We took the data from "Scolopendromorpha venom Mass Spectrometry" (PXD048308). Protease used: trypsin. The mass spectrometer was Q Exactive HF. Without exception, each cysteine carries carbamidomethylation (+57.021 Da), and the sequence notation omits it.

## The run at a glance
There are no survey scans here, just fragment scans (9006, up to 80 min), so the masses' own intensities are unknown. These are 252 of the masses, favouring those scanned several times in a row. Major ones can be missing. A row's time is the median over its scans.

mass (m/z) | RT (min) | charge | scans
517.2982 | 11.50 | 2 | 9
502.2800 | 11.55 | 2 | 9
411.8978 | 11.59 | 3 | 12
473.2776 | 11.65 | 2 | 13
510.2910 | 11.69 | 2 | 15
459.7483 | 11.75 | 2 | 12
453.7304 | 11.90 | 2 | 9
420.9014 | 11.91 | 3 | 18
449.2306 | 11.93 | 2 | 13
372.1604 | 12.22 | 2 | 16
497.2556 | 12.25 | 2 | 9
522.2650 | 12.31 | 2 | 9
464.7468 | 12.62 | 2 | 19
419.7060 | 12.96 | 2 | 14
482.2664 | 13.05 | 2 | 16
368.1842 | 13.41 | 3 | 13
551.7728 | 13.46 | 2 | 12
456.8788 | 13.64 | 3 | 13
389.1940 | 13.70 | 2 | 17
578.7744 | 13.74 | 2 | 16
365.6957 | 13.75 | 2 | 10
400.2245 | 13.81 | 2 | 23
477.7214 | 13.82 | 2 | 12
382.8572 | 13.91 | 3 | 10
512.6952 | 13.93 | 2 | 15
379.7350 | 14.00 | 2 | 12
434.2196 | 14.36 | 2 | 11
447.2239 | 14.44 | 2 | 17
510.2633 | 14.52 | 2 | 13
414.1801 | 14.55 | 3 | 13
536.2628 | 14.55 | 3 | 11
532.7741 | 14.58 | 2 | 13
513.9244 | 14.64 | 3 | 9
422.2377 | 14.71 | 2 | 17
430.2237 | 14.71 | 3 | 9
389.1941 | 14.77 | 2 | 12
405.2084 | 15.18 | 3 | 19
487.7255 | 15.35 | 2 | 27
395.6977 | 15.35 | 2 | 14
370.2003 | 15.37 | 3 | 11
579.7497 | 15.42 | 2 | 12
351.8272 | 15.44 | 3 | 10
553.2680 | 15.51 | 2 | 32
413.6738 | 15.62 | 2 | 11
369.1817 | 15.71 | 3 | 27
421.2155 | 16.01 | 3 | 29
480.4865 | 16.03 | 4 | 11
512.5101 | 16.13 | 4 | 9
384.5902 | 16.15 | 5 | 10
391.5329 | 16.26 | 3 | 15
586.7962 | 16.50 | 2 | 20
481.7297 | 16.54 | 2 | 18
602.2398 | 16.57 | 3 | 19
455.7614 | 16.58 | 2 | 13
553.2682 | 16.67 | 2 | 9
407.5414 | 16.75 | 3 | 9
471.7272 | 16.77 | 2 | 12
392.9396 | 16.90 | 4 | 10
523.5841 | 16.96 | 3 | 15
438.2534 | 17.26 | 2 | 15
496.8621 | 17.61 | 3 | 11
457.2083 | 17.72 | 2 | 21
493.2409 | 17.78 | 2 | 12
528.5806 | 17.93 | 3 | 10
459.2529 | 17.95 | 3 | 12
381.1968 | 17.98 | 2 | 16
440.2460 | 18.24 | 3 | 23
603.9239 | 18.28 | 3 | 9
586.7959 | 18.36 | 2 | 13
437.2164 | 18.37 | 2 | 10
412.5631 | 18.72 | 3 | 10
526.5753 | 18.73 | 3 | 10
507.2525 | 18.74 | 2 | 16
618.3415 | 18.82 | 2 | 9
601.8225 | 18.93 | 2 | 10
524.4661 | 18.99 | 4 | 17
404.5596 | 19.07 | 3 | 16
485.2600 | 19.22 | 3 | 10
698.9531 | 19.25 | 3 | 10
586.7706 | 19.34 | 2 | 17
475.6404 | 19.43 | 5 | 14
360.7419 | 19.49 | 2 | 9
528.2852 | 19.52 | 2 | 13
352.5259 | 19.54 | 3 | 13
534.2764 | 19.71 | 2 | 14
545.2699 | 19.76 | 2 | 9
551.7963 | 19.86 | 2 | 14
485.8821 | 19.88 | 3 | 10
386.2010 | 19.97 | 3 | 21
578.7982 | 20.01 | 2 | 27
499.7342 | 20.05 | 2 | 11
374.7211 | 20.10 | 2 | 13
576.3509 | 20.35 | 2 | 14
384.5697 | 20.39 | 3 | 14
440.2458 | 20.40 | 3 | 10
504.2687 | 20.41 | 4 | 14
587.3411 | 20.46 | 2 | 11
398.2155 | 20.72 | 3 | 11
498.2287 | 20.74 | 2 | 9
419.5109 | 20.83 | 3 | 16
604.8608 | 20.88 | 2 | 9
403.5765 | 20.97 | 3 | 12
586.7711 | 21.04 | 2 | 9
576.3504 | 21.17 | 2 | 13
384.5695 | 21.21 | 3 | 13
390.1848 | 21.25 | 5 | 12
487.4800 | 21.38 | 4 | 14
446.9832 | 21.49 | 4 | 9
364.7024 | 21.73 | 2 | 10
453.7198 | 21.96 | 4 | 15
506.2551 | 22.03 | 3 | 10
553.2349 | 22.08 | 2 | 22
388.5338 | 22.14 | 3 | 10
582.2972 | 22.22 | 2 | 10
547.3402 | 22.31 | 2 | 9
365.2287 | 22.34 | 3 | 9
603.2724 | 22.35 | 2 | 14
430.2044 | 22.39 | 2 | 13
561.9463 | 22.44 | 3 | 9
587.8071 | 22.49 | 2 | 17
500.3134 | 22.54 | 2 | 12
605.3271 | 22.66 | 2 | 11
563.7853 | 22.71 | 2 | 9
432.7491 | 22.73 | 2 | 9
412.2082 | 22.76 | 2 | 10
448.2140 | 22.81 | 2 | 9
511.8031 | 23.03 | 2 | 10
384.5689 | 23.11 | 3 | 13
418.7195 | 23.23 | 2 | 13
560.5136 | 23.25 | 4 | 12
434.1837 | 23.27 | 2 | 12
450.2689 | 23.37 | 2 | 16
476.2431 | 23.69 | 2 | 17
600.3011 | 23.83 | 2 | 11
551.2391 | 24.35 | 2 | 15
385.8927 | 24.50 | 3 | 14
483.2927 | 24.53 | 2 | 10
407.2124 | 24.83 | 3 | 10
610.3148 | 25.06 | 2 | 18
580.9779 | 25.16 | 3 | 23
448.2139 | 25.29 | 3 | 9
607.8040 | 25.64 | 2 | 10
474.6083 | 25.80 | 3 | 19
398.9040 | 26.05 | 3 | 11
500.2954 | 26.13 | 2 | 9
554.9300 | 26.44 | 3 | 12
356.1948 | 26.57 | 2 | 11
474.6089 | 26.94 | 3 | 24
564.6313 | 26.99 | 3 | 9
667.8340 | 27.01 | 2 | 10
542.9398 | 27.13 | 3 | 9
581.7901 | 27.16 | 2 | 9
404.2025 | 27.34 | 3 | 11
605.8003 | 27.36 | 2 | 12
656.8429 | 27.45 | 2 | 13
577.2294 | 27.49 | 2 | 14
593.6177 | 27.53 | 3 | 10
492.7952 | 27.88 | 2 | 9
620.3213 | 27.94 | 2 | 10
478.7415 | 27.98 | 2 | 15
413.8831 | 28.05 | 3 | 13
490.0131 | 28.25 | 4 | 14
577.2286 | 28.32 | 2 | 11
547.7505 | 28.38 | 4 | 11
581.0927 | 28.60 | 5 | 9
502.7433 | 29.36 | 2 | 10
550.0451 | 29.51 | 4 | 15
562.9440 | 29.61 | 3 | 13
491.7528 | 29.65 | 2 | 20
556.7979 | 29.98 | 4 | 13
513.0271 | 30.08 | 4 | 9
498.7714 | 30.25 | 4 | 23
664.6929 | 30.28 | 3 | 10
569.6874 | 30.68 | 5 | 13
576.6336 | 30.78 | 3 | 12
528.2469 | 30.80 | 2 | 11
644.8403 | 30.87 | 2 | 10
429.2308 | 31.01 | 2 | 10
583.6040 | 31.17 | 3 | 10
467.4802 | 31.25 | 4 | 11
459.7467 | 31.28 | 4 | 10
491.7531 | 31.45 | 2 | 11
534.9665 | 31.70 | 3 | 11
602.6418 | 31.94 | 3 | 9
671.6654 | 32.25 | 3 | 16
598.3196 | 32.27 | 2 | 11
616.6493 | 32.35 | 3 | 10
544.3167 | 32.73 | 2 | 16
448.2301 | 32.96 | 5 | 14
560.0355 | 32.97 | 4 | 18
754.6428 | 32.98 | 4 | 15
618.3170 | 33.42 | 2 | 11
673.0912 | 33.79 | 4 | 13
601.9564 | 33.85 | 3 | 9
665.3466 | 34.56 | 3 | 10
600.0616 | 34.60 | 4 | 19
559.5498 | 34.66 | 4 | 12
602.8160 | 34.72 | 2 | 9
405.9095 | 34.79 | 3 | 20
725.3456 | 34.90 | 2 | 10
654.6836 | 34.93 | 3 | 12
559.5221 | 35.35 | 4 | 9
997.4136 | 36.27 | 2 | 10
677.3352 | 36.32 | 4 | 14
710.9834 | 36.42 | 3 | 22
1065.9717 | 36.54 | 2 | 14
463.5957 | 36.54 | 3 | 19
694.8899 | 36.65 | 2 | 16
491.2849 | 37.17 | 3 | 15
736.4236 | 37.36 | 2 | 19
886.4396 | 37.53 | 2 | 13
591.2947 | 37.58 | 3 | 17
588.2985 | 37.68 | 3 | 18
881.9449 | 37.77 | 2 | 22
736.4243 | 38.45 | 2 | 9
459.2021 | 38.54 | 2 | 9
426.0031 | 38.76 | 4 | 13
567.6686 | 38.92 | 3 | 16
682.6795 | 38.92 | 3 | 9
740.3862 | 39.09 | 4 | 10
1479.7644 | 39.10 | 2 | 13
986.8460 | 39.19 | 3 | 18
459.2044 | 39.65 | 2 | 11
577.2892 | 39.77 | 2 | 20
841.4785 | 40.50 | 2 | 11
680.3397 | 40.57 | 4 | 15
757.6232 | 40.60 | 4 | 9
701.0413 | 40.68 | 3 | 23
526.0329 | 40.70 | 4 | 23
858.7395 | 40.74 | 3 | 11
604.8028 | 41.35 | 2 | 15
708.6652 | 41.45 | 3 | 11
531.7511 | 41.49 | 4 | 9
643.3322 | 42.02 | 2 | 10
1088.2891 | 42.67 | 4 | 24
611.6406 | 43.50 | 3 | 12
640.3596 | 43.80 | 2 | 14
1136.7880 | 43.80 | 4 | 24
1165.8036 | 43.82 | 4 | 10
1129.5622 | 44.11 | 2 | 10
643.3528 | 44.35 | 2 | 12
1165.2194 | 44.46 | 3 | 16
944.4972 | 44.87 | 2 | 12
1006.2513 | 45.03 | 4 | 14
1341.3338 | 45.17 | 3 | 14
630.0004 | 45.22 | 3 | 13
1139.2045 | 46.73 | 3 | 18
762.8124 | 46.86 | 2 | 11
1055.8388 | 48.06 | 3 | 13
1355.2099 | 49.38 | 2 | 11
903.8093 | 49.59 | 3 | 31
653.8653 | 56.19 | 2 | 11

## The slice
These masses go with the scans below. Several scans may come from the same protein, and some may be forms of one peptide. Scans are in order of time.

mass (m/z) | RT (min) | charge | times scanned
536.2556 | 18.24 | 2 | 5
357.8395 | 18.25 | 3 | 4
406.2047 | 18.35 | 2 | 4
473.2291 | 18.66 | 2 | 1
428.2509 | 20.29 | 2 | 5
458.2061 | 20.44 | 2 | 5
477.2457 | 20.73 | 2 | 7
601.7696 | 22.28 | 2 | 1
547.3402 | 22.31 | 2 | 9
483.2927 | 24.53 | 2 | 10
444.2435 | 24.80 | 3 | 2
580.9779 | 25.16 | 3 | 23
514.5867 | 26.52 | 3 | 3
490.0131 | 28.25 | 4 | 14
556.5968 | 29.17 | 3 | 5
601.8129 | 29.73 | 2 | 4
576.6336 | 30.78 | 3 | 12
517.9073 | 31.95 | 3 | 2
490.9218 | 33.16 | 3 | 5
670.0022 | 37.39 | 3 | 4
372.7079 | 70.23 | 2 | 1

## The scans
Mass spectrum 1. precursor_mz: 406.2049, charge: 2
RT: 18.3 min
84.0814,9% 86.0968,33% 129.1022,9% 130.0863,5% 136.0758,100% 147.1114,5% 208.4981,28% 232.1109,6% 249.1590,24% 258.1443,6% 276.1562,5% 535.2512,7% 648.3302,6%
Interpreted peaks: imm Y at 136.0758, imm L/I at 86.0968, a2 at 249.1590, y1-H2O at 129.1022, imm K-NH3 at 84.0814, y5 at 535.2512, y6 at 648.3302, y3-NH3 at 258.1443, y1 at 147.1114, y1-NH3 at 130.0863
First choice: YLMEGAK
Assignment confidence: 98%
From: Glucose dehydrogenase (A0A646QF74, Hemiscolopendra marginata)

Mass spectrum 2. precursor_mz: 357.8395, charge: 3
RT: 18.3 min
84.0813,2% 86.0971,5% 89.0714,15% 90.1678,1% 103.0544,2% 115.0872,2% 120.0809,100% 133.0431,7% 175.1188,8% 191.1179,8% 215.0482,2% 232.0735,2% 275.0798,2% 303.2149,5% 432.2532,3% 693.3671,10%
Interpreted peaks: imm F at 120.0809, y6 at 693.3671, a2 at 191.1179, y1 at 175.1188, imm C(cam) at 133.0431, y2 at 303.2149, y3 at 432.2532, imm K-NH3 at 84.0813, int CGG at 275.0798, int AC at 232.0735
First choice: FACGGFEKR
Assignment confidence: 99%
From: Neprilysin (A0A646QID6, Hemiscolopendra marginata)

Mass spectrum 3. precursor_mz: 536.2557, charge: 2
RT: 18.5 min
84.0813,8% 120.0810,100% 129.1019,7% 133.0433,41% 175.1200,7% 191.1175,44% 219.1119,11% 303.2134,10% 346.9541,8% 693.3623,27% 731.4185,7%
The same neutral mass as scan 2, in a different charge state and at about the same time. Recurring here: scan 2's y1, y2 and y6.
Interpreted peaks: imm F at 120.0810, a2 at 191.1175, imm C(cam) at 133.0433, y6 at 693.3623, b2 at 219.1119, y2 at 303.2134, imm K-NH3 at 84.0813, y1 at 175.1200
First choice: FACGGFEKR
Assignment confidence: 99%
From: Neprilysin (A0A646QID6, Hemiscolopendra marginata)

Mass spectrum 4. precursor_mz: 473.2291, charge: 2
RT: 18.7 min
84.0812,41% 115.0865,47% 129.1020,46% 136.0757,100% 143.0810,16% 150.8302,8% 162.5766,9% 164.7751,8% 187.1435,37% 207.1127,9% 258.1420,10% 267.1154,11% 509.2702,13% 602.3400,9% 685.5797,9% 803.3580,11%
Interpreted peaks: imm Y at 136.0757, a2 at 115.0865, y1-H2O at 129.1020, imm K-NH3 at 84.0812, b2 at 143.0810, y4 at 509.2702, y2-NH3 at 258.1420
First choice: AAYMAYQK
Assignment confidence: 90%
From: Neprilysin (A0A646QID6, Hemiscolopendra marginata)

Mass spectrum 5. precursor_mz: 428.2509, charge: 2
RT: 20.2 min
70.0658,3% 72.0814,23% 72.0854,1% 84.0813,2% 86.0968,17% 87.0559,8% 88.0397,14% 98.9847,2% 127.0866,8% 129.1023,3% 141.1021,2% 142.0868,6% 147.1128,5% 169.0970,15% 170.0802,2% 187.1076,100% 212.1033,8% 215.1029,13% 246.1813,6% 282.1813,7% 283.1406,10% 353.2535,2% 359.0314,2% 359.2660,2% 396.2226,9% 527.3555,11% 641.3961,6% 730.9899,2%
Interpreted peaks: a2 at 187.1076, imm V at 72.0814, imm L/I at 86.0968, int PA at 169.0970, a1 at 88.0397, b2 at 215.1029, y5 at 527.3555, int NPA at 283.1406, int NPAI at 396.2226, int NP at 212.1033, imm N at 87.0559, int PAI at 282.1813, y6 at 641.3961, y2 at 246.1813, y1 at 147.1128, imm P at 70.0658, y1-H2O at 129.1023, y3 at 359.2660, imm K-NH3 at 84.0813, int PA-CO at 141.1021
First choice: DVNPAIVK
Assignment confidence: 99%
From: a variant or close relative of Cysteine-rich venom protein (A0A646QI21, Hemiscolopendra marginata)

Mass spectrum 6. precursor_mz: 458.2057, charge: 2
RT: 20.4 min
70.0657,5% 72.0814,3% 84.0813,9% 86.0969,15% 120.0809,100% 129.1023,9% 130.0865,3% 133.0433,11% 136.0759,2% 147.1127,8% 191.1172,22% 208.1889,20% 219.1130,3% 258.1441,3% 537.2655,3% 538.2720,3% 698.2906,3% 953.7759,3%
Against scan 3, this peptide measures about 156.10 Da lighter. Shared peaks include scan 3's b2. Moved by the same mass: that scan's y2 to 147.1127 (y1 here), y6 to 537.2655 (y5 here).
Interpreted peaks: imm F at 120.0809, a2 at 191.1172, imm C(cam) at 133.0433, y1-H2O at 129.1023, imm K-NH3 at 84.0813, y1 at 147.1127, b2 at 219.1130, y1-NH3 at 130.0865, y5 at 537.2655, y2-H2O at 258.1441
First choice: FACGGFEK
Assignment confidence: 90%
From: Neprilysin (A0A646QID6, Hemiscolopendra marginata)

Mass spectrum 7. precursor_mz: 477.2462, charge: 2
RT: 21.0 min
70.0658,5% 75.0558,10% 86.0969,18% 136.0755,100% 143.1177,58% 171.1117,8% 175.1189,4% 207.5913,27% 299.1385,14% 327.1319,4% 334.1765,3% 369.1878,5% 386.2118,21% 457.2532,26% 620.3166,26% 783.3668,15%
Interpreted peaks: imm Y at 136.0755, a2 at 143.1177, y4 at 457.2532, y5 at 620.3166, y3 at 386.2118, imm L/I at 86.0969, y6 at 783.3668, int YY-CO at 299.1385, b2 at 171.1117, y3-NH3 at 369.1878, imm P at 70.0658, y1 at 175.1189, int YY at 327.1319, b3 at 334.1765
First choice: GIYYAPNR
Assignment confidence: 99%
From: Neprilysin (A0A646QID6, Hemiscolopendra marginata)

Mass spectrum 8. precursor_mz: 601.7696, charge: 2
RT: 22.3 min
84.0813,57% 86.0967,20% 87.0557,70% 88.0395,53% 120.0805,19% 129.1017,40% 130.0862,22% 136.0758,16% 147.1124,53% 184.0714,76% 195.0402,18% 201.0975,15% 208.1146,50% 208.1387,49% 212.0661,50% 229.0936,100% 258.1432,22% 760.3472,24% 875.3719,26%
Interpreted peaks: b2 at 229.0936, a1 at 87.0557, imm K-NH3 at 84.0813, y1 at 147.1124, imm D at 88.0395, b2-NH3 at 212.0661, y1-H2O at 129.1017, y7 at 875.3719, y6 at 760.3472, y1-NH3 at 130.0862, y2-H2O at 258.1432, imm F at 120.0805, imm Y at 136.0758, a2 at 201.0975
First choice: NNVDSSYFEK
Assignment confidence: 90%
From: SLPTX11 (A0A646QE17, Hemiscolopendra marginata)

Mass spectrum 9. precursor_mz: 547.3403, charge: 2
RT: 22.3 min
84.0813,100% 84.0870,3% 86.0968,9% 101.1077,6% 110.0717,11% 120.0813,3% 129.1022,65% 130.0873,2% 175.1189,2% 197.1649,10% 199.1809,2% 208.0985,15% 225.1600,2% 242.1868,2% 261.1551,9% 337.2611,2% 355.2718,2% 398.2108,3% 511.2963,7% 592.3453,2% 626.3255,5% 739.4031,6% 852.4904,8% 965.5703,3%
Interpreted peaks: imm K-NH3 at 84.0813, y1-H2O at 129.1022, imm H at 110.0717, imm L/I at 86.0968, y2 at 261.1551, y7 at 852.4904, y4 at 511.2963, a1 at 101.1077, y6 at 739.4031, y5 at 626.3255, y3 at 398.2108, y8 at 965.5703, b2-NH3 at 225.1600, b3-H2O at 337.2611, b3 at 355.2718, b2 at 242.1868, y1-NH3 at 130.0873
First choice: KLILDLHNK
Assignment confidence: 99%
From: Cysteine-rich venom protein (A0A646QI21, Hemiscolopendra marginata)

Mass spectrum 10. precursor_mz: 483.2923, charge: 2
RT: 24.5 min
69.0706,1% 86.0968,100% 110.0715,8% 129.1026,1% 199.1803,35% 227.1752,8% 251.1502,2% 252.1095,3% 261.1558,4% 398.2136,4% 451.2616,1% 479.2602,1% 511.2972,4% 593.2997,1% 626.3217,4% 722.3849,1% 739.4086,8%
Against scan 9, the neutral mass is about 128.10 Da lighter. Recurring here: that scan's y2, y3, y4, y5 and y6. Moved by the same mass: that scan's b3 to 227.1752 (b2 here).
Interpreted peaks: imm L/I at 86.0968, a2 at 199.1803, y6 at 739.4086, imm H at 110.0715, b2 at 227.1752, y4 at 511.2972, y3 at 398.2136, y2 at 261.1558, y5 at 626.3217, int HN at 252.1095, int LH at 251.1502, int LDLH at 479.2602, y1-H2O at 129.1026, y6-NH3 at 722.3849
First choice: LILDLHNK
Assignment confidence: 99%
From: Cysteine-rich venom protein (A0A646QI21, Hemiscolopendra marginata)

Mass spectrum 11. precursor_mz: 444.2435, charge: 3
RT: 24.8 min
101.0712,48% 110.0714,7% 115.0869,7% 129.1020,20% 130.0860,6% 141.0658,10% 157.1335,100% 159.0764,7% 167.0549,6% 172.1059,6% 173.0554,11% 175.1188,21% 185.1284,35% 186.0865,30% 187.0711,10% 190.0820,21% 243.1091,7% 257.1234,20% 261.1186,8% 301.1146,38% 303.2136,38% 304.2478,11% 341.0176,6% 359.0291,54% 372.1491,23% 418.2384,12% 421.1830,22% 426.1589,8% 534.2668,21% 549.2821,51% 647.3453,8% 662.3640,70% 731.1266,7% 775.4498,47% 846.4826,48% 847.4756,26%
Interpreted peaks: a2 at 157.1335, y5 at 662.3640, y4 at 549.2821, imm Q at 101.0712, y7 at 846.4826, y6 at 775.4498, y2 at 303.2136, int DGQ at 301.1146, b2 at 185.1284, int GQ at 186.0865, int ADGQ at 372.1491, int GQA at 257.1234, y1-H2O at 129.1020, y3 at 418.2384, int DG at 173.0554, int AD at 187.0711, int AD-CO at 159.0764, y1-NH3 at 130.0860
First choice: LADGQALLMDRK
Assignment confidence: 99%
From: SLPTX11 (A0A646QE17, Hemiscolopendra marginata)

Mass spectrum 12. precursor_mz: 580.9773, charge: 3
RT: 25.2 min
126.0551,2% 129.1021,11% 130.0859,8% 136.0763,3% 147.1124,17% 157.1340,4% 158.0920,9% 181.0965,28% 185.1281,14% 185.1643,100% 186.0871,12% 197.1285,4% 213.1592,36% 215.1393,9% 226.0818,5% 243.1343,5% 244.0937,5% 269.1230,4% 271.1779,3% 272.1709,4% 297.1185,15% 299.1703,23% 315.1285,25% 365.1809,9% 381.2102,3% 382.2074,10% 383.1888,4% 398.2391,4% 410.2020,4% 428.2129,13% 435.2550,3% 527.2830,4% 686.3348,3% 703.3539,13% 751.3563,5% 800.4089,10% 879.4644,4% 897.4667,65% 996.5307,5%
Interpreted peaks: no assignments
First choice: no peptide assigned

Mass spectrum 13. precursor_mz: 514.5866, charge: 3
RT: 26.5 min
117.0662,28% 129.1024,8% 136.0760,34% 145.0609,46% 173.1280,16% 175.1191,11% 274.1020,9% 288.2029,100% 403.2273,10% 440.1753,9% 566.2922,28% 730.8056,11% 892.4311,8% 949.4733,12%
Interpreted peaks: y2 at 288.2029, b2 at 145.0609, imm Y at 136.0760, a2 at 117.0662, y4 at 566.2922, y9-H2O at 949.4733, y1 at 175.1191, y3 at 403.2273, b3 at 274.1020
First choice: SGETTVGSGTVYDIR
Assignment confidence: 90%
From: SLPTX11 (A0A646QE17, Hemiscolopendra marginata)

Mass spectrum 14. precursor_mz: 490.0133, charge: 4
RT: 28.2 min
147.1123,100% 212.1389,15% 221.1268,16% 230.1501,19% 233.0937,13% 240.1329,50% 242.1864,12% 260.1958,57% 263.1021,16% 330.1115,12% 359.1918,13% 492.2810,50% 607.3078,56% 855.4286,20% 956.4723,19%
Interpreted peaks: y1 at 147.1123, y2 at 260.1958, y5 at 607.3078, y4 at 492.2810, y7 at 855.4286, y8 at 956.4723, b2 at 230.1501, int FD at 263.1021, b2-H2O at 212.1389, b3 at 359.1918, int TM at 233.0937, y2-H2O at 242.1864
First choice: TKEKSDAIKTTFDTMLK
Assignment confidence: 99%
From: Venom Protein (A0A646QC78, Hemiscolopendra marginata)

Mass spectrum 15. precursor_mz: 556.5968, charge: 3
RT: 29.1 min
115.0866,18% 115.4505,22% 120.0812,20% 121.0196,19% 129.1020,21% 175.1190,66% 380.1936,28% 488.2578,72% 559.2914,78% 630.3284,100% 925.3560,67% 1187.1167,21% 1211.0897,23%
Interpreted peaks: y6 at 630.3284, y5 at 559.2914, y4 at 488.2578, b7 at 925.3560, y1 at 175.1190, b3 at 380.1936
First choice: ELHWDDEIAANAQR
Assignment confidence: 90%
From: a variant or close relative of Cysteine-rich venom protein (A0A646QI21, Hemiscolopendra marginata)

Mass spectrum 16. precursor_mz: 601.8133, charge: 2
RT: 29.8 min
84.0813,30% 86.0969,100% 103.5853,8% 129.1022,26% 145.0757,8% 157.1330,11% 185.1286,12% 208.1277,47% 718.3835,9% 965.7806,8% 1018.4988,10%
Interpreted peaks: imm L/I at 86.0969, b2 at 185.1286, a2 at 157.1330, y9 at 1018.4988, y6 at 718.3835
First choice: LADGQALLMDR
Assignment confidence: 60%
From: SLPTX11 (A0A646QE17, Hemiscolopendra marginata), if the peptide is right

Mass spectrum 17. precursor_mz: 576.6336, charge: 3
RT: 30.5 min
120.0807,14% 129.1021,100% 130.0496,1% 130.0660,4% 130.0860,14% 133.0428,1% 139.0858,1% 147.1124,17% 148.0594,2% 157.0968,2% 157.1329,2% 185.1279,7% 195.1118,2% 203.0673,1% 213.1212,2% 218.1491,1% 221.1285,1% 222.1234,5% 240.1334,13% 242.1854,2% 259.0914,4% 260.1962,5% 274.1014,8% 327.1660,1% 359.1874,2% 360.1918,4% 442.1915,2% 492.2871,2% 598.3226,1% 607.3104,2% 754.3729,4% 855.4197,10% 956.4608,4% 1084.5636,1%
Relative to scan 14, this peptide measures about 229.15 Da lighter. Recurring here: that scan's y1, y2, y4, y5, y7 and y8.
Interpreted peaks: y1-H2O at 129.1021, y1 at 147.1124, imm F at 120.0807, y1-NH3 at 130.0860, b2-H2O at 240.1334, y7 at 855.4197, int SDA at 274.1014, y2 at 260.1962, y6 at 754.3729, y8 at 956.4608, b4-H2O at 442.1915, y2-H2O at 242.1854, y4 at 492.2871, y5 at 607.3104, y9 at 1084.5636, b3-H2O at 327.1660
First choice: EKSDAIKTTFDTMLK
Assignment confidence: 99%
From: Venom Protein (A0A646QC78, Hemiscolopendra marginata)

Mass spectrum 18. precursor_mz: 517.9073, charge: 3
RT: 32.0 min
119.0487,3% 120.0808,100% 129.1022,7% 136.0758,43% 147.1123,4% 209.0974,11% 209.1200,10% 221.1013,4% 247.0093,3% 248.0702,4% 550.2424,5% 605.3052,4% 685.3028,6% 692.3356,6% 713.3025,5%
Interpreted peaks: imm F at 120.0808, imm Y at 136.0758, y1-H2O at 129.1022, y6 at 692.3356, b5 at 713.3025, b4 at 550.2424, int SC at 248.0702, y1 at 147.1123, y5 at 605.3052
First choice: MRDFYFSCLNAK
Assignment confidence: 90%
From: Neprilysin (A0A646QID6, Hemiscolopendra marginata)

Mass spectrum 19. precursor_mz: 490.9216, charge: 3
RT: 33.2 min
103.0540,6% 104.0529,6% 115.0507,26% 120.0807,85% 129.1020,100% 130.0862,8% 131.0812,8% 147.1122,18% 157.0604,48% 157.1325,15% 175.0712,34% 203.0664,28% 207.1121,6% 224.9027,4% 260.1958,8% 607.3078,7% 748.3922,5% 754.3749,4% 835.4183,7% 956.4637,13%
Against scan 17, the neutral mass is about 257.14 Da lighter. The peaks in common include that scan's y1, y2, y5, y6 and y8.
Interpreted peaks: y1-H2O at 129.1020, imm F at 120.0807, a2 at 175.0712, b2 at 203.0664, y1 at 147.1122, y8 at 956.4637, y1-NH3 at 130.0862, y2 at 260.1958, y5 at 607.3078, imm M at 104.0529, y6 at 754.3749
First choice: SDAIKTTFDTMLK
Assignment confidence: 99%
From: Venom Protein (A0A646QC78, Hemiscolopendra marginata)

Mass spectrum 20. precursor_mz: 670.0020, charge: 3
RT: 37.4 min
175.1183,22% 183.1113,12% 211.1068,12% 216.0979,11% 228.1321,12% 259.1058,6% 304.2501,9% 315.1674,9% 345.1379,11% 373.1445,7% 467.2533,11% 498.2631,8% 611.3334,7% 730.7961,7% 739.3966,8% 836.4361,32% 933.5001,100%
Interpreted peaks: y7 at 933.5001, y6 at 836.4361, y1 at 175.1183, b2 at 228.1321, b2-NH3 at 211.1068, int SQE at 345.1379, y7++ at 467.2533, int SQ at 216.0979, b3 at 315.1674, y5 at 739.3966, y3 at 498.2631, y4 at 611.3334
First choice: LNSQEIQFDPPQIHWR
Assignment confidence: 90%
From: Neprilysin (A0A646QID6, Hemiscolopendra marginata)

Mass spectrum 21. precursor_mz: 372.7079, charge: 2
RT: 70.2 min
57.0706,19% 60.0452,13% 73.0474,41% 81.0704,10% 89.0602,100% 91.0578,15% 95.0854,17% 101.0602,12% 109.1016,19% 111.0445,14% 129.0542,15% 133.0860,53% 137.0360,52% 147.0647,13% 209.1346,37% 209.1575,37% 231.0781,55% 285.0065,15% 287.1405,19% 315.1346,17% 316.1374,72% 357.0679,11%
Interpreted peaks: no assignments
First choice: unassigned

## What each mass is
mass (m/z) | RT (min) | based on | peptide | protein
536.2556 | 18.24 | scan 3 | FACGGFEKR | Neprilysin (A0A646QID6)
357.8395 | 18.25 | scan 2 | FACGGFEKR | Neprilysin (A0A646QID6)
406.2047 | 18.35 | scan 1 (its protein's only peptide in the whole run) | YLMEGAK | Glucose dehydrogenase (A0A646QF74) (rests on one peptide)
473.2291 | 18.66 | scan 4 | AAYMAYQK | Neprilysin (A0A646QID6)
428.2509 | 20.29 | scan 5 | DVNPAIVK | a variant or close relative of Cysteine-rich venom protein (A0A646QI21)
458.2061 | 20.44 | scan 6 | FACGGFEK | Neprilysin (A0A646QID6)
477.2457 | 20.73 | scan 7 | GIYYAPNR | Neprilysin (A0A646QID6)
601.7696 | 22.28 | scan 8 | NNVDSSYFEK | SLPTX11 (A0A646QE17)
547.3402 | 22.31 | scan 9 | KLILDLHNK | Cysteine-rich venom protein (A0A646QI21)
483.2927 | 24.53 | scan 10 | LILDLHNK | Cysteine-rich venom protein (A0A646QI21)
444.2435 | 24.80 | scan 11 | LADGQALLMDRK | SLPTX11 (A0A646QE17)
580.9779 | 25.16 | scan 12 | unlabelled | -
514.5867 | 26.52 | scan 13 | SGETTVGSGTVYDIR | SLPTX11 (A0A646QE17)
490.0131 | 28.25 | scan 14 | TKEKSDAIKTTFDTMLK | Venom Protein (A0A646QC78)
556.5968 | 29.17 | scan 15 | ELHWDDEIAANAQR | a variant or close relative of Cysteine-rich venom protein (A0A646QI21)
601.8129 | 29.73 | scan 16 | LADGQALLMDR (uncertain) | SLPTX11 (A0A646QE17), if the peptide is right
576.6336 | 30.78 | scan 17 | EKSDAIKTTFDTMLK | Venom Protein (A0A646QC78)
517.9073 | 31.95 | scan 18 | MRDFYFSCLNAK | Neprilysin (A0A646QID6)
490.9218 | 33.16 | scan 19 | SDAIKTTFDTMLK | Venom Protein (A0A646QC78)
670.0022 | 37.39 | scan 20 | LNSQEIQFDPPQIHWR | Neprilysin (A0A646QID6)
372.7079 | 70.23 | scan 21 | unlabelled | -

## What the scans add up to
- Scans 2, 3, 4, 6, 7, 18 and 20: 6 peptides of Neprilysin (A0A646QID6, Hemiscolopendra marginata). These scans cover residues 68-76, 117-128, 484-499, 525-532 and 616-623 of its 710 residues.
- Scans 5, 9, 10 and 15: 4 peptides of Cysteine-rich venom protein (A0A646QI21, Hemiscolopendra marginata) or of its close relatives.
- Scans 8, 11 and 13: 3 peptides of SLPTX11 (A0A646QE17, Hemiscolopendra marginata). These scans cover residues 23-32, 181-192 and 209-223 of its 225 residues. Scan 16 may belong here too.
- Scans 14, 17 and 19: 3 peptides of Venom Protein (A0A646QC78, Hemiscolopendra marginata). These scans cover residues 153-169 of its 188 residues.